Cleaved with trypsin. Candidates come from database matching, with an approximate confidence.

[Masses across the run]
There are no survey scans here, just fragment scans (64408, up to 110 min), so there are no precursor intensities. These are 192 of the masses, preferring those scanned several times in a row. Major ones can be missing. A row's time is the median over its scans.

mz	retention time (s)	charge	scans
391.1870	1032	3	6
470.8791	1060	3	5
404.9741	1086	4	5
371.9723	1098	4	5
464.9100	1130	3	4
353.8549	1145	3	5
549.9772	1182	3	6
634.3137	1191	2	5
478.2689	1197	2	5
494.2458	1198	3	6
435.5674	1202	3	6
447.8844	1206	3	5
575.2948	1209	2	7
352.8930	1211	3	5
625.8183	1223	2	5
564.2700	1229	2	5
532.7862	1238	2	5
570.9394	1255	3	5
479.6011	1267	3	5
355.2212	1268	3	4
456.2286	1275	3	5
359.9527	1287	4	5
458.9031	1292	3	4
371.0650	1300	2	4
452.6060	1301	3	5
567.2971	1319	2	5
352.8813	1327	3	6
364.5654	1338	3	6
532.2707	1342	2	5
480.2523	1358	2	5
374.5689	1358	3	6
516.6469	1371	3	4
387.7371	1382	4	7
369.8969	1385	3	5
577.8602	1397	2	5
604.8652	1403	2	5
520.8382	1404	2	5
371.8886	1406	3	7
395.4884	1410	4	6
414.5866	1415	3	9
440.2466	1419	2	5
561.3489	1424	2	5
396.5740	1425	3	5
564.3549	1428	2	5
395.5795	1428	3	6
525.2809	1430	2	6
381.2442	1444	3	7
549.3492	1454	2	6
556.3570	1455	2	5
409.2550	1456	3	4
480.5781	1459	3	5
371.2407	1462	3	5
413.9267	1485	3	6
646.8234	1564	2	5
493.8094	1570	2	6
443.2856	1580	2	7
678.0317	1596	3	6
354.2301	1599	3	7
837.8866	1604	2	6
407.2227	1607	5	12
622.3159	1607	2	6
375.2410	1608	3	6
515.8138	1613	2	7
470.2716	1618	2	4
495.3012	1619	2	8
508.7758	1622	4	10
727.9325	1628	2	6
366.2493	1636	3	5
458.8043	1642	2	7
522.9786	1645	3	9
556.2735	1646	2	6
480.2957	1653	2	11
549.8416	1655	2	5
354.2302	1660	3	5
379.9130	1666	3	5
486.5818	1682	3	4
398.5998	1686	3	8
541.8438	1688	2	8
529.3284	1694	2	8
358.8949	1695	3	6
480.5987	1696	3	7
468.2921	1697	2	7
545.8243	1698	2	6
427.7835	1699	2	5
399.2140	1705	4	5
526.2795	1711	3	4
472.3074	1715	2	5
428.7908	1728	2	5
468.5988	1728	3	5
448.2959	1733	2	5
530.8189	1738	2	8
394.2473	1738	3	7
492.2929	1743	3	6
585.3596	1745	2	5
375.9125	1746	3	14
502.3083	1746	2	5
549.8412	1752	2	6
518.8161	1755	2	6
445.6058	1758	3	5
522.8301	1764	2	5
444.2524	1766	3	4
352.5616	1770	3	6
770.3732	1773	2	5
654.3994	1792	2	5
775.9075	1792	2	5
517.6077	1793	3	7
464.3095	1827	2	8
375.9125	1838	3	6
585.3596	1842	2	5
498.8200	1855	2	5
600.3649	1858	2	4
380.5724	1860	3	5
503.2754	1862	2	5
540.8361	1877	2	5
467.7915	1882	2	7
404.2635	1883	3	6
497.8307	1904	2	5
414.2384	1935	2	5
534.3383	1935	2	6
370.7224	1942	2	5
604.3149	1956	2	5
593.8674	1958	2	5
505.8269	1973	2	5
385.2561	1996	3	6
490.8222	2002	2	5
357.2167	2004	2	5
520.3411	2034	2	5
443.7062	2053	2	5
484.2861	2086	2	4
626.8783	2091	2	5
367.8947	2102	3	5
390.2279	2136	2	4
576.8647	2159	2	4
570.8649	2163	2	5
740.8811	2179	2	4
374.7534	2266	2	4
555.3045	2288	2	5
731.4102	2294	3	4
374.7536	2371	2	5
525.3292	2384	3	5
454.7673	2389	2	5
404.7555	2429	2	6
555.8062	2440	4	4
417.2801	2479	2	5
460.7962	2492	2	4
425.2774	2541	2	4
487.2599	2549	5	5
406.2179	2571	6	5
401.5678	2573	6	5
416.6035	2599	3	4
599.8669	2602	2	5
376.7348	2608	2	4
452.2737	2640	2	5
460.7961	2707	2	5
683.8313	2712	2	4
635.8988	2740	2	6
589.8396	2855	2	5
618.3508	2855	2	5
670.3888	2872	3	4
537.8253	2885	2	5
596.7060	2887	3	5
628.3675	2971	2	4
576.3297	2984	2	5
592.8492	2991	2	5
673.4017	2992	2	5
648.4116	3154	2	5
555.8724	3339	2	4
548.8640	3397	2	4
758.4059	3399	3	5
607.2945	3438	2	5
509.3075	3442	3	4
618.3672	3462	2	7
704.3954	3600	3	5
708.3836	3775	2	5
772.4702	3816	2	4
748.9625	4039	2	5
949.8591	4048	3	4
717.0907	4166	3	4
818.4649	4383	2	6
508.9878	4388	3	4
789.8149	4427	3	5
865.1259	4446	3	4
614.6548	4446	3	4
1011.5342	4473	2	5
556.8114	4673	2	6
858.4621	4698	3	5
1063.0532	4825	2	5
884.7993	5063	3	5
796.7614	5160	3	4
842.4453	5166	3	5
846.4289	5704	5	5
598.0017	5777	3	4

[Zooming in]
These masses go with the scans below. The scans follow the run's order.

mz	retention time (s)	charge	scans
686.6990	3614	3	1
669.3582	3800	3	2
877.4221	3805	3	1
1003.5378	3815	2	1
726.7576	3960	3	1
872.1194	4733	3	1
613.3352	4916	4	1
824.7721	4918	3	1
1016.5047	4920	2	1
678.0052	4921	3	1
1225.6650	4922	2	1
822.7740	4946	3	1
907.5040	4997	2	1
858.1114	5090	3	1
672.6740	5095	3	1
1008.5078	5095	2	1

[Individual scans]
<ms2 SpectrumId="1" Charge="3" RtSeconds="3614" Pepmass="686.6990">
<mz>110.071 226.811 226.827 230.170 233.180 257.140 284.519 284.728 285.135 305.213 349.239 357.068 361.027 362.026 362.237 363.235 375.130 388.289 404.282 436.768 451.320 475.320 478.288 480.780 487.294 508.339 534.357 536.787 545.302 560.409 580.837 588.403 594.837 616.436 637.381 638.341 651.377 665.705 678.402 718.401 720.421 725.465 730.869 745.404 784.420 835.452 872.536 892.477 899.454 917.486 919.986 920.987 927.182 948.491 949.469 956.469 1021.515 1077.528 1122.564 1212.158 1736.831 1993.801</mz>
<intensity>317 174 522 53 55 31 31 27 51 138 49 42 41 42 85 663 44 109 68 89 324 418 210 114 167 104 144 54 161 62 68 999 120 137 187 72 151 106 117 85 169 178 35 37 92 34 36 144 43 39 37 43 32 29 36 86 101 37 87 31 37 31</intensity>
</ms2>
Marked peaks: [(110.071, "H immonium"), (257.140, "int(HF-CO)"), (285.135, "int(HF)"), (305.213, "cleaved tag"), (362.237, "b1"), (363.235, "b4^2"), (436.768, "b5^2"), (451.320, "y1"), (475.320, "b2"), (478.288, "b6-H2O^2"), (487.294, "b6^2"), (534.357, "y2-CH4SO"), (560.409, "a3"), (588.403, "b3"), (720.421, "y4-CH4SO"), (725.465, "b4"), (730.869, "b11^2"), (784.420, "y4"), (835.452, "y5-CH4SO"), (872.536, "b5"), (892.477, "y6-CH4SO"), (899.454, "y5"), (956.469, "y6"), (1021.515, "y7-CH4SO"), (1122.564, "y8-CH4SO")]
Best hit: [TMTpro]-GIIHFTEGDGEM[Oxidation]K[TMTpro], confident

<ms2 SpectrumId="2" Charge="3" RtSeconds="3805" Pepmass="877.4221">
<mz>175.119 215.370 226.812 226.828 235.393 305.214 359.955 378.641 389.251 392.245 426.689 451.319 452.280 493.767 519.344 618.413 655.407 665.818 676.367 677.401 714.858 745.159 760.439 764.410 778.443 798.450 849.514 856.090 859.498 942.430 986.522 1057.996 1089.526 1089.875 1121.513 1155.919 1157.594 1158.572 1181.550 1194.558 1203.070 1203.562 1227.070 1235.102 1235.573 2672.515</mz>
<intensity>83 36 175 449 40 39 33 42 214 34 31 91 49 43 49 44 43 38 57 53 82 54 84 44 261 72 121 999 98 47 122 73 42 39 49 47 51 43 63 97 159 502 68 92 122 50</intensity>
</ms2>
Marked peaks: [(175.119, "y1"), (305.214, "cleaved tag"), (389.251, "y3"), (452.280, "b1"), (493.767, "y9^2"), (676.367, "y6"), (714.858, "y13^2"), (856.090, "precursor-CH4SO^3"), (986.522, "y9"), (1121.513, "b18^2"), (1157.594, "y11")]
Best hit: [TMTpro]-FTSWM[Oxidation]GGDRDGNPNVTADITR, fairly confident

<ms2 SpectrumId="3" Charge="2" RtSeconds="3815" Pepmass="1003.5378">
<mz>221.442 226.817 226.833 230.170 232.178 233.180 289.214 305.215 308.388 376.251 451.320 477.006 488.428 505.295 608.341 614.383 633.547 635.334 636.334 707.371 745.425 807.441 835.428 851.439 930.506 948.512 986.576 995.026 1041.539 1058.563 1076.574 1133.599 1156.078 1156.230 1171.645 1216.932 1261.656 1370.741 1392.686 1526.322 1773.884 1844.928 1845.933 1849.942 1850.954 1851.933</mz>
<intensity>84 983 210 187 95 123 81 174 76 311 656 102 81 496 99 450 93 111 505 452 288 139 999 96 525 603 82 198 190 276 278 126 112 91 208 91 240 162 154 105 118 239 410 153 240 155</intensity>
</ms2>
Marked peaks: [(305.215, "cleaved tag"), (376.251, "b1"), (451.320, "y1"), (505.295, "b2"), (608.341, "a3"), (614.383, "y2"), (636.334, "b3"), (707.371, "b4"), (745.425, "y3"), (835.428, "b5"), (930.506, "y5"), (948.512, "b6"), (995.026, "precursor-NH3^2"), (1041.539, "y6-NH3"), (1058.563, "y6"), (1076.574, "b7"), (1133.599, "b8"), (1171.645, "y7"), (1261.656, "b9"), (1370.741, "y9"), (1392.686, "b10")]
Best hit: [TMTpro]-AEMAQIQGQMYK[TMTpro], tentative; alternatively [TMTpro]-AEMAQLQGQMYK[TMTpro], tentative

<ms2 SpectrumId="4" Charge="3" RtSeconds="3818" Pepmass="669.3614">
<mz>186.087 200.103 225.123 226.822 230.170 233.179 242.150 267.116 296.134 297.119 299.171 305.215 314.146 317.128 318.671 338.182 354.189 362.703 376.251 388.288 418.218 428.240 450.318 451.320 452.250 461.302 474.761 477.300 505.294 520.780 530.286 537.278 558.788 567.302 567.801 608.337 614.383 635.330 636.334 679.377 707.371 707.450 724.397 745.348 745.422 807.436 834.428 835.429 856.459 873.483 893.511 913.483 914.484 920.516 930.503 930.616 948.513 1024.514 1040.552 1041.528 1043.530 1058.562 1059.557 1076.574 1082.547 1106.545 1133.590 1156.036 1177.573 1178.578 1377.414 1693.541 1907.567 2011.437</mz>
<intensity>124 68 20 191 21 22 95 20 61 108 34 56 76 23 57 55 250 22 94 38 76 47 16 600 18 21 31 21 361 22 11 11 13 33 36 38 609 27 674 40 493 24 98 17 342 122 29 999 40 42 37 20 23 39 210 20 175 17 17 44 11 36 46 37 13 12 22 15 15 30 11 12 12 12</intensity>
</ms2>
Marked peaks: [(186.087, "int(QG)"), (200.103, "int(AQ)"), (242.150, "int(QI)"), (299.171, "int(IQG)"), (305.215, "cleaved tag"), (314.146, "int(QGQ)"), (317.128, "int(GQM)"), (376.251, "b1"), (451.320, "y1"), (477.300, "a2"), (505.294, "b2"), (608.337, "a3"), (614.383, "y2"), (636.334, "b3"), (679.377, "a4"), (707.371, "b4"), (745.422, "y3"), (807.436, "a5"), (835.429, "b5"), (856.459, "y4-NH3"), (873.483, "y4"), (913.483, "y5-NH3"), (914.484, "y5-NH3 13C"), (920.516, "a6"), (930.503, "y5"), (948.513, "b6"), (1041.528, "y6-NH3"), (1058.562, "y6"), (1059.557, "y6 13C"), (1076.574, "b7"), (1133.590, "b8")]
Best hit: [TMTpro]-AEMAQIQGQMYK[TMTpro], tentative; alternatively [TMTpro]-AEMAQLQGQMYK[TMTpro], tentative

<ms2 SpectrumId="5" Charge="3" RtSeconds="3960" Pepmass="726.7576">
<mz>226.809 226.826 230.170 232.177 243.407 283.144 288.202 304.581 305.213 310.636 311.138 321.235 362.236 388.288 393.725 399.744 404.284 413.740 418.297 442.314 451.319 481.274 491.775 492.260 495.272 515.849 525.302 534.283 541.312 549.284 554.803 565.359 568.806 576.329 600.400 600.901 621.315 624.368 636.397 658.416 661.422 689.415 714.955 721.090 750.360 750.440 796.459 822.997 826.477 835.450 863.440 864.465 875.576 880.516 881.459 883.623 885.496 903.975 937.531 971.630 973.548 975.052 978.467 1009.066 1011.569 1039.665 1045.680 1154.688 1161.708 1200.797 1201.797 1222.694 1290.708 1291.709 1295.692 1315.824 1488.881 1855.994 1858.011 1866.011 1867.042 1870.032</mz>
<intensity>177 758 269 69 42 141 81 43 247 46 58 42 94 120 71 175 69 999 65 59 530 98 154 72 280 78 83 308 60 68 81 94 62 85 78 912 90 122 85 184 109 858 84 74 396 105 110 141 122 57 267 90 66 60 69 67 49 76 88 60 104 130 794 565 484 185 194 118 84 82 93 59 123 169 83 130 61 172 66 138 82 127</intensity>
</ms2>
Marked peaks: [(305.213, "cleaved tag"), (362.236, "b1"), (442.314, "y2^2"), (451.319, "y1"), (515.849, "y3^2"), (534.283, "b3"), (600.901, "y5^2"), (621.315, "b4"), (658.416, "y6^2"), (714.955, "y7^2"), (721.090, "precursor-NH3^3"), (750.360, "b5"), (822.997, "y9^2"), (835.450, "a6"), (863.440, "b6"), (880.516, "y10^2"), (883.623, "y2"), (978.467, "b7"), (1200.797, "y5"), (1201.797, "y5 13C"), (1315.824, "y6")]
Best hit: [TMTpro]-GGDSELN[Deamidated]GLFK[TMTpro]K[TMTpro], confident

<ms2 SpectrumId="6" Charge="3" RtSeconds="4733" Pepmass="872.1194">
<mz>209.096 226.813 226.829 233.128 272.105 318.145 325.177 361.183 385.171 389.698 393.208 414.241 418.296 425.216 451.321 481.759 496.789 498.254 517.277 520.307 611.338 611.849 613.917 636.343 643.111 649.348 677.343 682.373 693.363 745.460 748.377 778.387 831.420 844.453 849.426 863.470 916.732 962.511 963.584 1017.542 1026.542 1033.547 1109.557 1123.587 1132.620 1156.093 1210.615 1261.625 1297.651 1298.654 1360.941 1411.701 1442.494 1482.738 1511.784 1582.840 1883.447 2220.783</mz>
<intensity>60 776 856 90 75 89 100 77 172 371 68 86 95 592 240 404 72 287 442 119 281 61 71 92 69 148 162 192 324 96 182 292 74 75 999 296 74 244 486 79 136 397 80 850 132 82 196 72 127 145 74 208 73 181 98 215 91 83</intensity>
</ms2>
Marked peaks: [(318.145, "int(PYG)"), (520.307, "b2"), (636.343, "y6"), (649.348, "b3"), (693.363, "y7"), (778.387, "b4"), (831.420, "b5-H2O"), (849.426, "b5"), (863.470, "y9"), (962.511, "b6"), (1026.542, "y10"), (1033.547, "b7"), (1123.587, "y11"), (1132.620, "b8"), (1210.615, "y12"), (1297.651, "y13"), (1298.654, "y13 13C"), (1411.701, "y14"), (1482.738, "y15")]
Best hit: [TMTpro]-NTEEALAVANSSPYGLGGGVFTR, confident

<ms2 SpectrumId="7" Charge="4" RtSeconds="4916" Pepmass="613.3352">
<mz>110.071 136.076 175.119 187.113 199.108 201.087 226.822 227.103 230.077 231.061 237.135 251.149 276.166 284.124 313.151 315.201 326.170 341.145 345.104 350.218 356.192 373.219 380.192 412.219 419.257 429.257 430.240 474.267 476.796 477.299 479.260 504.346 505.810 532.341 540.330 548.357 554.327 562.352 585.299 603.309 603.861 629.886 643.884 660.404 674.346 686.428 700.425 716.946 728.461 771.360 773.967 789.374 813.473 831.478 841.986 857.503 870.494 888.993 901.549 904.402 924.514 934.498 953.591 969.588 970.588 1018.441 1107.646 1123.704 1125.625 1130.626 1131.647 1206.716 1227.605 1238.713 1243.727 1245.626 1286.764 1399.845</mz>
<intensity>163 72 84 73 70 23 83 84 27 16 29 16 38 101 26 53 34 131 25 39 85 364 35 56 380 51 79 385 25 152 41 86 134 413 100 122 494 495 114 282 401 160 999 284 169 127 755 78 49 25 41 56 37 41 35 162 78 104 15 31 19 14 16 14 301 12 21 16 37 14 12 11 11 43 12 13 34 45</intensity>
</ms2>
Marked peaks: [(110.071, "H immonium"), (175.119, "y1"), (187.113, "y3^2"), (199.108, "int(TP)"), (201.087, "int(AE)"), (230.077, "int(ND)"), (231.061, "int(DD)"), (237.135, "int(HV)"), (251.149, "int(LH)"), (276.166, "y2"), (326.170, "int(PVE)"), (345.104, "int(NDD)"), (350.218, "int(LHV)"), (356.192, "y3-NH3"), (373.219, "y3"), (380.192, "int(ELH)"), (419.257, "b1"), (474.267, "y4"), (479.260, "int(VELH)"), (504.346, "a2"), (532.341, "b2"), (554.327, "b7^2"), (585.299, "y5-H2O"), (603.309, "y5"), (603.861, "b8^2"), (660.404, "b9^2"), (674.346, "y6"), (716.946, "b10^2"), (728.461, "b4"), (771.360, "y7-H2O"), (773.967, "b11^2"), (789.374, "y7"), (831.478, "b12^2"), (857.503, "b5"), (888.993, "b13^2"), (904.402, "y8"), (924.514, "b14^2"), (970.588, "b6"), (1018.441, "y9"), (1107.646, "b7"), (1206.716, "b8")]
Best hit: [TMTpro]-NIPVELHVLLNDDAETPTR, confident

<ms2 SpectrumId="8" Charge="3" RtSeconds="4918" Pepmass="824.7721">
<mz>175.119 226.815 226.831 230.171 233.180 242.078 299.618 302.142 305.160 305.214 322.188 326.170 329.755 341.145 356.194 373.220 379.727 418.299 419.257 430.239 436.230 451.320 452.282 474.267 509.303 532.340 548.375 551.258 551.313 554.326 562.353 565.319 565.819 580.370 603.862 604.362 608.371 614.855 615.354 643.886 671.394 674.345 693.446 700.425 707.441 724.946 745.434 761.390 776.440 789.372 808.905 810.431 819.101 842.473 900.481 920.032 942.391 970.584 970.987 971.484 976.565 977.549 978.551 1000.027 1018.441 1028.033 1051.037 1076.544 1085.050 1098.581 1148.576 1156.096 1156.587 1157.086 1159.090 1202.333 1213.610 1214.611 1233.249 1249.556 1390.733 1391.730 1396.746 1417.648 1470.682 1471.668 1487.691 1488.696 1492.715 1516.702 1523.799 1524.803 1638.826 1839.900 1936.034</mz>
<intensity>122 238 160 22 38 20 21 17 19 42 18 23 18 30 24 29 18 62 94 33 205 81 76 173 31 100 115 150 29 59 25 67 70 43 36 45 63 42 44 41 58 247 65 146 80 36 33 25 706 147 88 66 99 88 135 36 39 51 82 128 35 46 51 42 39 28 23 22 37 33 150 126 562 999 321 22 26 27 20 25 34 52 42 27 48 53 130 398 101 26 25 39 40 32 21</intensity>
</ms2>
Compared with scan 7, this peptide measures about 21.98 Da heavier. Shared peaks include scan 7's b1, b2, y1, y3, y4, y6, y7 and y9. Moved by the same mass, divided by the ion's charge: that scan's b7^2 to 565.319, b8^2 to 614.855, b9^2 to 671.394, b12^2 to 842.473.
Marked peaks: [(175.119, "y1"), (305.214, "cleaved tag"), (356.194, "y3-NH3"), (373.220, "y3"), (419.257, "b1"), (474.267, "y4"), (532.340, "b2"), (565.319, "b7^2"), (565.819, "b7^2 13C"), (614.855, "b8^2"), (615.354, "b8^2 13C"), (671.394, "b9^2"), (674.345, "y6"), (776.440, "b11-NH3^2"), (789.372, "y7"), (819.101, "precursor-NH3^3"), (842.473, "b12^2"), (970.987, "y17^2"), (971.484, "y17^2 13C"), (1000.027, "b15^2"), (1018.441, "y9")]
Best hit: [TMTpro]-NIPVELHVLLNDDAETPTR and a sodium ion in place of a proton (+21.982 Da), position not fixed by the fragments, fairly confident

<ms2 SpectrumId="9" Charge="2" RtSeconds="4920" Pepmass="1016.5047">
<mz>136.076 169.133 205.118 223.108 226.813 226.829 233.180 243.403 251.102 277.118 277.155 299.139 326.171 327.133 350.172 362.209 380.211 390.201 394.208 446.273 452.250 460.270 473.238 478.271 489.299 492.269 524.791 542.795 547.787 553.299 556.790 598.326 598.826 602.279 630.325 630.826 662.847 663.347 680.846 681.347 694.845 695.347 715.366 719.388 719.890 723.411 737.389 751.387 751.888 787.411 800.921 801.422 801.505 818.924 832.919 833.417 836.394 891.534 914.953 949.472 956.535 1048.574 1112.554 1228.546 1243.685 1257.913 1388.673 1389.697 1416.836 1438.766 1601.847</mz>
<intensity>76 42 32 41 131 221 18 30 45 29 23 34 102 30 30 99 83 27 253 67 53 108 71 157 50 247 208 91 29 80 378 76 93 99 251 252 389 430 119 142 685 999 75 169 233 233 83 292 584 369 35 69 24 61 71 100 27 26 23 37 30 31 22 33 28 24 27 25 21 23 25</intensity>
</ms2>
Marked peaks: [(136.076, "Y immonium"), (205.118, "y2"), (326.171, "int(PVE)"), (350.172, "y3-H2O"), (390.201, "int(FEL)"), (452.250, "b1"), (473.238, "int(PVEF)"), (489.299, "b2-CH4SO"), (547.787, "b7-H2O^2"), (553.299, "b2"), (556.790, "b7^2"), (602.279, "int(PVEFE)"), (630.325, "b8^2"), (630.826, "b8^2 13C"), (694.845, "b9^2"), (695.347, "b9^2 13C"), (715.366, "int(PVEFEL)"), (723.411, "b4-CH4SO"), (751.387, "b10^2"), (787.411, "b4"), (832.919, "b11^2"), (833.417, "b11^2 13C"), (1048.574, "b7-CH4SO"), (1388.673, "b9")]
Best hit: [TMTpro]-M[Oxidation]TPHPVEFELYYSV, confident

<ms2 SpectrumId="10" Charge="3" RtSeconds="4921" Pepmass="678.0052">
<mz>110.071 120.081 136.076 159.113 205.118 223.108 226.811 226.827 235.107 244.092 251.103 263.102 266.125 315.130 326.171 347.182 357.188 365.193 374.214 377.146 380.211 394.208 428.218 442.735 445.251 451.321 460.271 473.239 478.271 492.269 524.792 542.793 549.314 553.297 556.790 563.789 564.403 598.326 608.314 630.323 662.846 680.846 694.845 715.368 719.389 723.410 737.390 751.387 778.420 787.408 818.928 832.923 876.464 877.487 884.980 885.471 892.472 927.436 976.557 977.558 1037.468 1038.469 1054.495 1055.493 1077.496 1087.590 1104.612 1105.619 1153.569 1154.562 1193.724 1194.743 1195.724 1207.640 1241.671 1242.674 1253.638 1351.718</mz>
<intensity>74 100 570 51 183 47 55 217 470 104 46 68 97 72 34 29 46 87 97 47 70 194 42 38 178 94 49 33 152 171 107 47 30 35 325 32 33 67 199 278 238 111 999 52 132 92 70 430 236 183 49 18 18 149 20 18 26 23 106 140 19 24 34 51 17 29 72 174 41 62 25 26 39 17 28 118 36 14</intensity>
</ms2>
The same neutral mass as scan 9, at another charge and at about the same time. Shared peaks include scan 9's b2, b4, b7^2, b8^2, b9^2, b10^2, b11^2 and y2.
Marked peaks: [(110.071, "H immonium"), (120.081, "F immonium"), (136.076, "Y immonium"), (205.118, "y2"), (223.108, "int(YS-CO)"), (251.103, "int(YS)"), (326.171, "int(PVE)"), (394.208, "b4^2"), (442.735, "b5^2"), (473.239, "int(PVEF)"), (492.269, "b6^2"), (553.297, "b2"), (556.790, "b7^2"), (630.323, "b8^2"), (694.845, "b9^2"), (715.368, "int(PVEFEL)"), (723.410, "b4-CH4SO"), (751.387, "b10^2"), (787.408, "b4"), (832.923, "b11^2")]
Best hit: [TMTpro]-M[Oxidation]TPHPVEFELYYSV, confident

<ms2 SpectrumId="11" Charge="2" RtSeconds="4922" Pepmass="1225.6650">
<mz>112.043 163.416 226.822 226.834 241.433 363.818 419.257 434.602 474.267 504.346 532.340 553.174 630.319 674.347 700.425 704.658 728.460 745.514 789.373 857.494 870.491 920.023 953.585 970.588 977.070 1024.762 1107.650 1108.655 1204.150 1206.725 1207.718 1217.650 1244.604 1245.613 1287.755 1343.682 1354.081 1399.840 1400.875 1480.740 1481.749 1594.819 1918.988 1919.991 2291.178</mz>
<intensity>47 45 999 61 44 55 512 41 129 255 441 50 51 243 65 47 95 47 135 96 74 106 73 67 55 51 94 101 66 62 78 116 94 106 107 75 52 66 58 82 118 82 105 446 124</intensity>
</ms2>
The same neutral mass as scan 7, in a different charge state and at about the same time. Shared peaks include scan 7's b2, b4, b6, b7, b8, y4, y6 and y7.
Marked peaks: [(419.257, "b1"), (474.267, "y4"), (504.346, "a2"), (532.340, "b2"), (674.347, "y6"), (728.460, "b4"), (789.373, "y7"), (970.588, "b6"), (1107.650, "b7"), (1108.655, "b7 13C"), (1206.725, "b8"), (1244.604, "y11"), (1245.613, "y11 13C"), (1343.682, "y12"), (1480.740, "y13"), (1481.749, "y13 13C"), (1918.988, "y17")]
Best hit: [TMTpro]-NIPVELHVLLNDDAETPTR, confident

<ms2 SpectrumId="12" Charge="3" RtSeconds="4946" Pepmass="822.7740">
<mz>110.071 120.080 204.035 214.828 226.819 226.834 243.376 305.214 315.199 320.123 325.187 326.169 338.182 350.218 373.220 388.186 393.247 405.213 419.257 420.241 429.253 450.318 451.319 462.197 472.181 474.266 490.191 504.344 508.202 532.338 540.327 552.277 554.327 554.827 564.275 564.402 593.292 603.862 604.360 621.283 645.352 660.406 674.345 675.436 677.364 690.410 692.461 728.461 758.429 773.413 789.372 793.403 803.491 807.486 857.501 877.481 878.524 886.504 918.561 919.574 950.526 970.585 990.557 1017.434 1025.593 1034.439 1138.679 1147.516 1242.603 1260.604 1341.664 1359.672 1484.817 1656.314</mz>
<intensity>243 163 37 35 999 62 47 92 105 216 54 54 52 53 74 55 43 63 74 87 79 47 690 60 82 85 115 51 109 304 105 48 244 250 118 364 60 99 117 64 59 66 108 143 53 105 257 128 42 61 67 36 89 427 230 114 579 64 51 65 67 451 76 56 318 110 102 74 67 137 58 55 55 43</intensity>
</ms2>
Marked peaks: none made
Best hit: no confident match

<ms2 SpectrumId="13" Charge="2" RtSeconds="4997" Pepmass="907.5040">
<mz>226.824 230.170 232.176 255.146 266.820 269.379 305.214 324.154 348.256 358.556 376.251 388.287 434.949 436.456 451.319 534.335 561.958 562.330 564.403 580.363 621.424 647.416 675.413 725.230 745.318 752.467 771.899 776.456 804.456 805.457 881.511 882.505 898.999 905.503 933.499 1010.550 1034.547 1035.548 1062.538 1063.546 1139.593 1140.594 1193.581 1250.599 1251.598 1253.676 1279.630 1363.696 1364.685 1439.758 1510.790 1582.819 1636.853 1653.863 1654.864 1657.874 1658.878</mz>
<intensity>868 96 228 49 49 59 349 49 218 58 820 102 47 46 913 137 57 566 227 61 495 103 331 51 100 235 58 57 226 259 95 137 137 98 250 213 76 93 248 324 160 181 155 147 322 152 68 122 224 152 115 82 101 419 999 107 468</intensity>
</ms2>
Marked peaks: [(305.214, "cleaved tag"), (348.256, "a1"), (376.251, "b1"), (451.319, "y1"), (534.335, "a2"), (562.330, "b2"), (564.403, "y2"), (621.424, "y3"), (647.416, "a3"), (675.413, "b3"), (752.467, "y4"), (776.456, "a4"), (804.456, "b4"), (881.511, "y5"), (905.503, "a5"), (933.499, "b5"), (1010.550, "y6"), (1034.547, "a6"), (1035.548, "a6 13C"), (1062.538, "b6"), (1063.546, "b6 13C"), (1139.593, "y7"), (1140.594, "y7 13C"), (1193.581, "b7"), (1250.599, "b8"), (1363.696, "b9")]
Best hit: [TMTpro]-AWLEEEMGIK[TMTpro], confident

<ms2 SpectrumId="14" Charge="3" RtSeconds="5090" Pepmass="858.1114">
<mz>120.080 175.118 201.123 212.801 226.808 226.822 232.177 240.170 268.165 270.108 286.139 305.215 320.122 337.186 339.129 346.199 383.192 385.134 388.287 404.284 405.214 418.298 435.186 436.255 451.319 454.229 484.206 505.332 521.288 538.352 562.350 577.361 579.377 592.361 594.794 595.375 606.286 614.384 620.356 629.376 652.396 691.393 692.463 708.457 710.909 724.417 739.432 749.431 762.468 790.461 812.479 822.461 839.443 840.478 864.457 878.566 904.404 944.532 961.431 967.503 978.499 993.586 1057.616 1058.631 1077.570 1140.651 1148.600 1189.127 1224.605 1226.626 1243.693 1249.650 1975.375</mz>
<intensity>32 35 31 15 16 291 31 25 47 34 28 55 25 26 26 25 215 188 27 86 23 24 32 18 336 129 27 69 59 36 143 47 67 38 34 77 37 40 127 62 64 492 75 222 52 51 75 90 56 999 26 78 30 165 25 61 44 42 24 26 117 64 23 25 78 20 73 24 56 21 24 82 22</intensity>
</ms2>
Marked peaks: [(120.080, "F immonium"), (175.118, "y1"), (305.215, "cleaved tag"), (404.284, "b1"), (505.332, "b2"), (652.396, "b3"), (739.432, "b4"), (749.431, "y6"), (812.479, "a5"), (822.461, "b5-H2O"), (840.478, "b5"), (864.457, "y7"), (978.499, "y8"), (1077.570, "y9"), (1148.600, "y10"), (1224.605, "b9"), (1249.650, "y11")]
Best hit: [TMTpro]-VTFSTPDGDVTAVNDLNFSLR, confident

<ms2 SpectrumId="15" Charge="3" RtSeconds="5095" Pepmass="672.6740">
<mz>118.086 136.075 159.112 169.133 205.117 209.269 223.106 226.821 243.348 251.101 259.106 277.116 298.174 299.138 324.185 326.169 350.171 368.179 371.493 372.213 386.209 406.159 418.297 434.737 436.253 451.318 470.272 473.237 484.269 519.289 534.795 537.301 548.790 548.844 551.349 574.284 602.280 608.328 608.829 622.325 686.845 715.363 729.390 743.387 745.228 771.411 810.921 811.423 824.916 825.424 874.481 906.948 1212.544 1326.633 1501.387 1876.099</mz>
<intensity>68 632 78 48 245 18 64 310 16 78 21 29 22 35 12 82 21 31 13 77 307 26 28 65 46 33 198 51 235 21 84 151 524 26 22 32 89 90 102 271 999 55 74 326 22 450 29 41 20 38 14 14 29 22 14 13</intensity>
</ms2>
Compared with scan 10, the neutral mass is about 15.99 Da lighter. Shared peaks include that scan's y2. Shifted by that mass, divided by the ion's charge: that scan's b2 to 537.301, b4 to 771.411, b4^2 to 386.209, b5^2 to 434.737, b6^2 to 484.269.
Marked peaks: [(118.086, "y1"), (136.075, "Y immonium"), (205.117, "y2"), (223.106, "int(YS-CO)"), (251.101, "int(YS)"), (259.106, "int(EF-H2O)"), (277.116, "int(EF)"), (326.169, "int(PVE)"), (350.171, "y3-H2O"), (368.179, "y3"), (386.209, "b4^2"), (406.159, "int(EFE)"), (434.737, "b5^2"), (436.253, "b1"), (473.237, "int(PVEF)"), (484.269, "b6^2"), (519.289, "b2-H2O"), (537.301, "b2"), (548.790, "b7^2"), (602.280, "int(PVEFE)"), (622.325, "b8^2"), (686.845, "b9^2"), (715.363, "int(PVEFEL)"), (743.387, "b10^2"), (771.411, "b4"), (824.916, "b11^2"), (825.424, "b11^2 13C")]
Best hit: [TMTpro]-MTPHPVEFELYYSV, confident

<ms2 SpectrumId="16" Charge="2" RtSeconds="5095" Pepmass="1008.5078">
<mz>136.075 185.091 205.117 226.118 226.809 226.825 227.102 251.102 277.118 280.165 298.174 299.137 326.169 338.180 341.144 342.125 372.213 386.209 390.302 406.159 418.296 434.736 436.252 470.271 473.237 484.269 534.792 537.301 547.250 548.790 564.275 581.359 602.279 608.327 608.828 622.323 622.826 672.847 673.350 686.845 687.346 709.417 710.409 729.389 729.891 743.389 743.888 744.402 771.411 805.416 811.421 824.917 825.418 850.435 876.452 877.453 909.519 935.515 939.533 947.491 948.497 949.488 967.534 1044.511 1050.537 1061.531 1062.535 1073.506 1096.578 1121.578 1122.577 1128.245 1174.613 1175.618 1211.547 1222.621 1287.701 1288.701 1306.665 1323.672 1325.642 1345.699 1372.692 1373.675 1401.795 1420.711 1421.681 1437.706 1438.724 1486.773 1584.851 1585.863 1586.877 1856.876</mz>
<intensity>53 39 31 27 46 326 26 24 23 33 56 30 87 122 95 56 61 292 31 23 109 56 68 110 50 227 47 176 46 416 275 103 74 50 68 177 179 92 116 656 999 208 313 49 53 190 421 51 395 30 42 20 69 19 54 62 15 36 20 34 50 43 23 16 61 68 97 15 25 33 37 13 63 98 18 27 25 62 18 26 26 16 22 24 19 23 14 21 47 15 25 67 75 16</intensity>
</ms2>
Same neutral mass as scan 15, in a different charge state and at about the same time. Recurring here: that scan's b2, b4, b7^2, b8^2, b9^2, b10^2, b11^2 and y2.
Marked peaks: [(136.075, "Y immonium"), (205.117, "y2"), (326.169, "int(PVE)"), (406.159, "int(EFE)"), (436.252, "b1"), (473.237, "int(PVEF)"), (537.301, "b2"), (548.790, "b7^2"), (602.279, "int(PVEFE)"), (622.323, "b8^2"), (622.826, "b8^2 13C"), (686.845, "b9^2"), (687.346, "b9^2 13C"), (743.389, "b10^2"), (771.411, "b4"), (824.917, "b11^2"), (939.533, "a6"), (967.534, "b6"), (1096.578, "b7"), (1372.692, "b9")]
Best hit: [TMTpro]-MTPHPVEFELYYSV, confident

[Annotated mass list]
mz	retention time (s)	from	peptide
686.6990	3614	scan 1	[TMTpro]-GIIHFTEGDGEM[Oxidation]K[TMTpro]
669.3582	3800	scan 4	[TMTpro]-AEMAQIQGQMYK[TMTpro] (I or L uncertain)
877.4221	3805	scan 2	[TMTpro]-FTSWM[Oxidation]GGDRDGNPNVTADITR
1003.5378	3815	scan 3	[TMTpro]-AEMAQIQGQMYK[TMTpro] (I or L uncertain)
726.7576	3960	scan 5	[TMTpro]-GGDSELN[Deamidated]GLFK[TMTpro]K[TMTpro]
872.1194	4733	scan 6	[TMTpro]-NTEEALAVANSSPYGLGGGVFTR
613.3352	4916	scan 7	[TMTpro]-NIPVELHVLLNDDAETPTR
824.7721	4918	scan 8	[TMTpro]-NIPVELHVLLNDDAETPTR and a sodium ion in place of a proton (+21.982 Da), position not fixed by the fragments
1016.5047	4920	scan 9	[TMTpro]-M[Oxidation]TPHPVEFELYYSV
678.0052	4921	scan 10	[TMTpro]-M[Oxidation]TPHPVEFELYYSV
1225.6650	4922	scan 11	[TMTpro]-NIPVELHVLLNDDAETPTR
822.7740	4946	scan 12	unknown
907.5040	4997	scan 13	[TMTpro]-AWLEEEMGIK[TMTpro]
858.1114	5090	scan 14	[TMTpro]-VTFSTPDGDVTAVNDLNFSLR
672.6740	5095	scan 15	[TMTpro]-MTPHPVEFELYYSV
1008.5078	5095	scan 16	[TMTpro]-MTPHPVEFELYYSV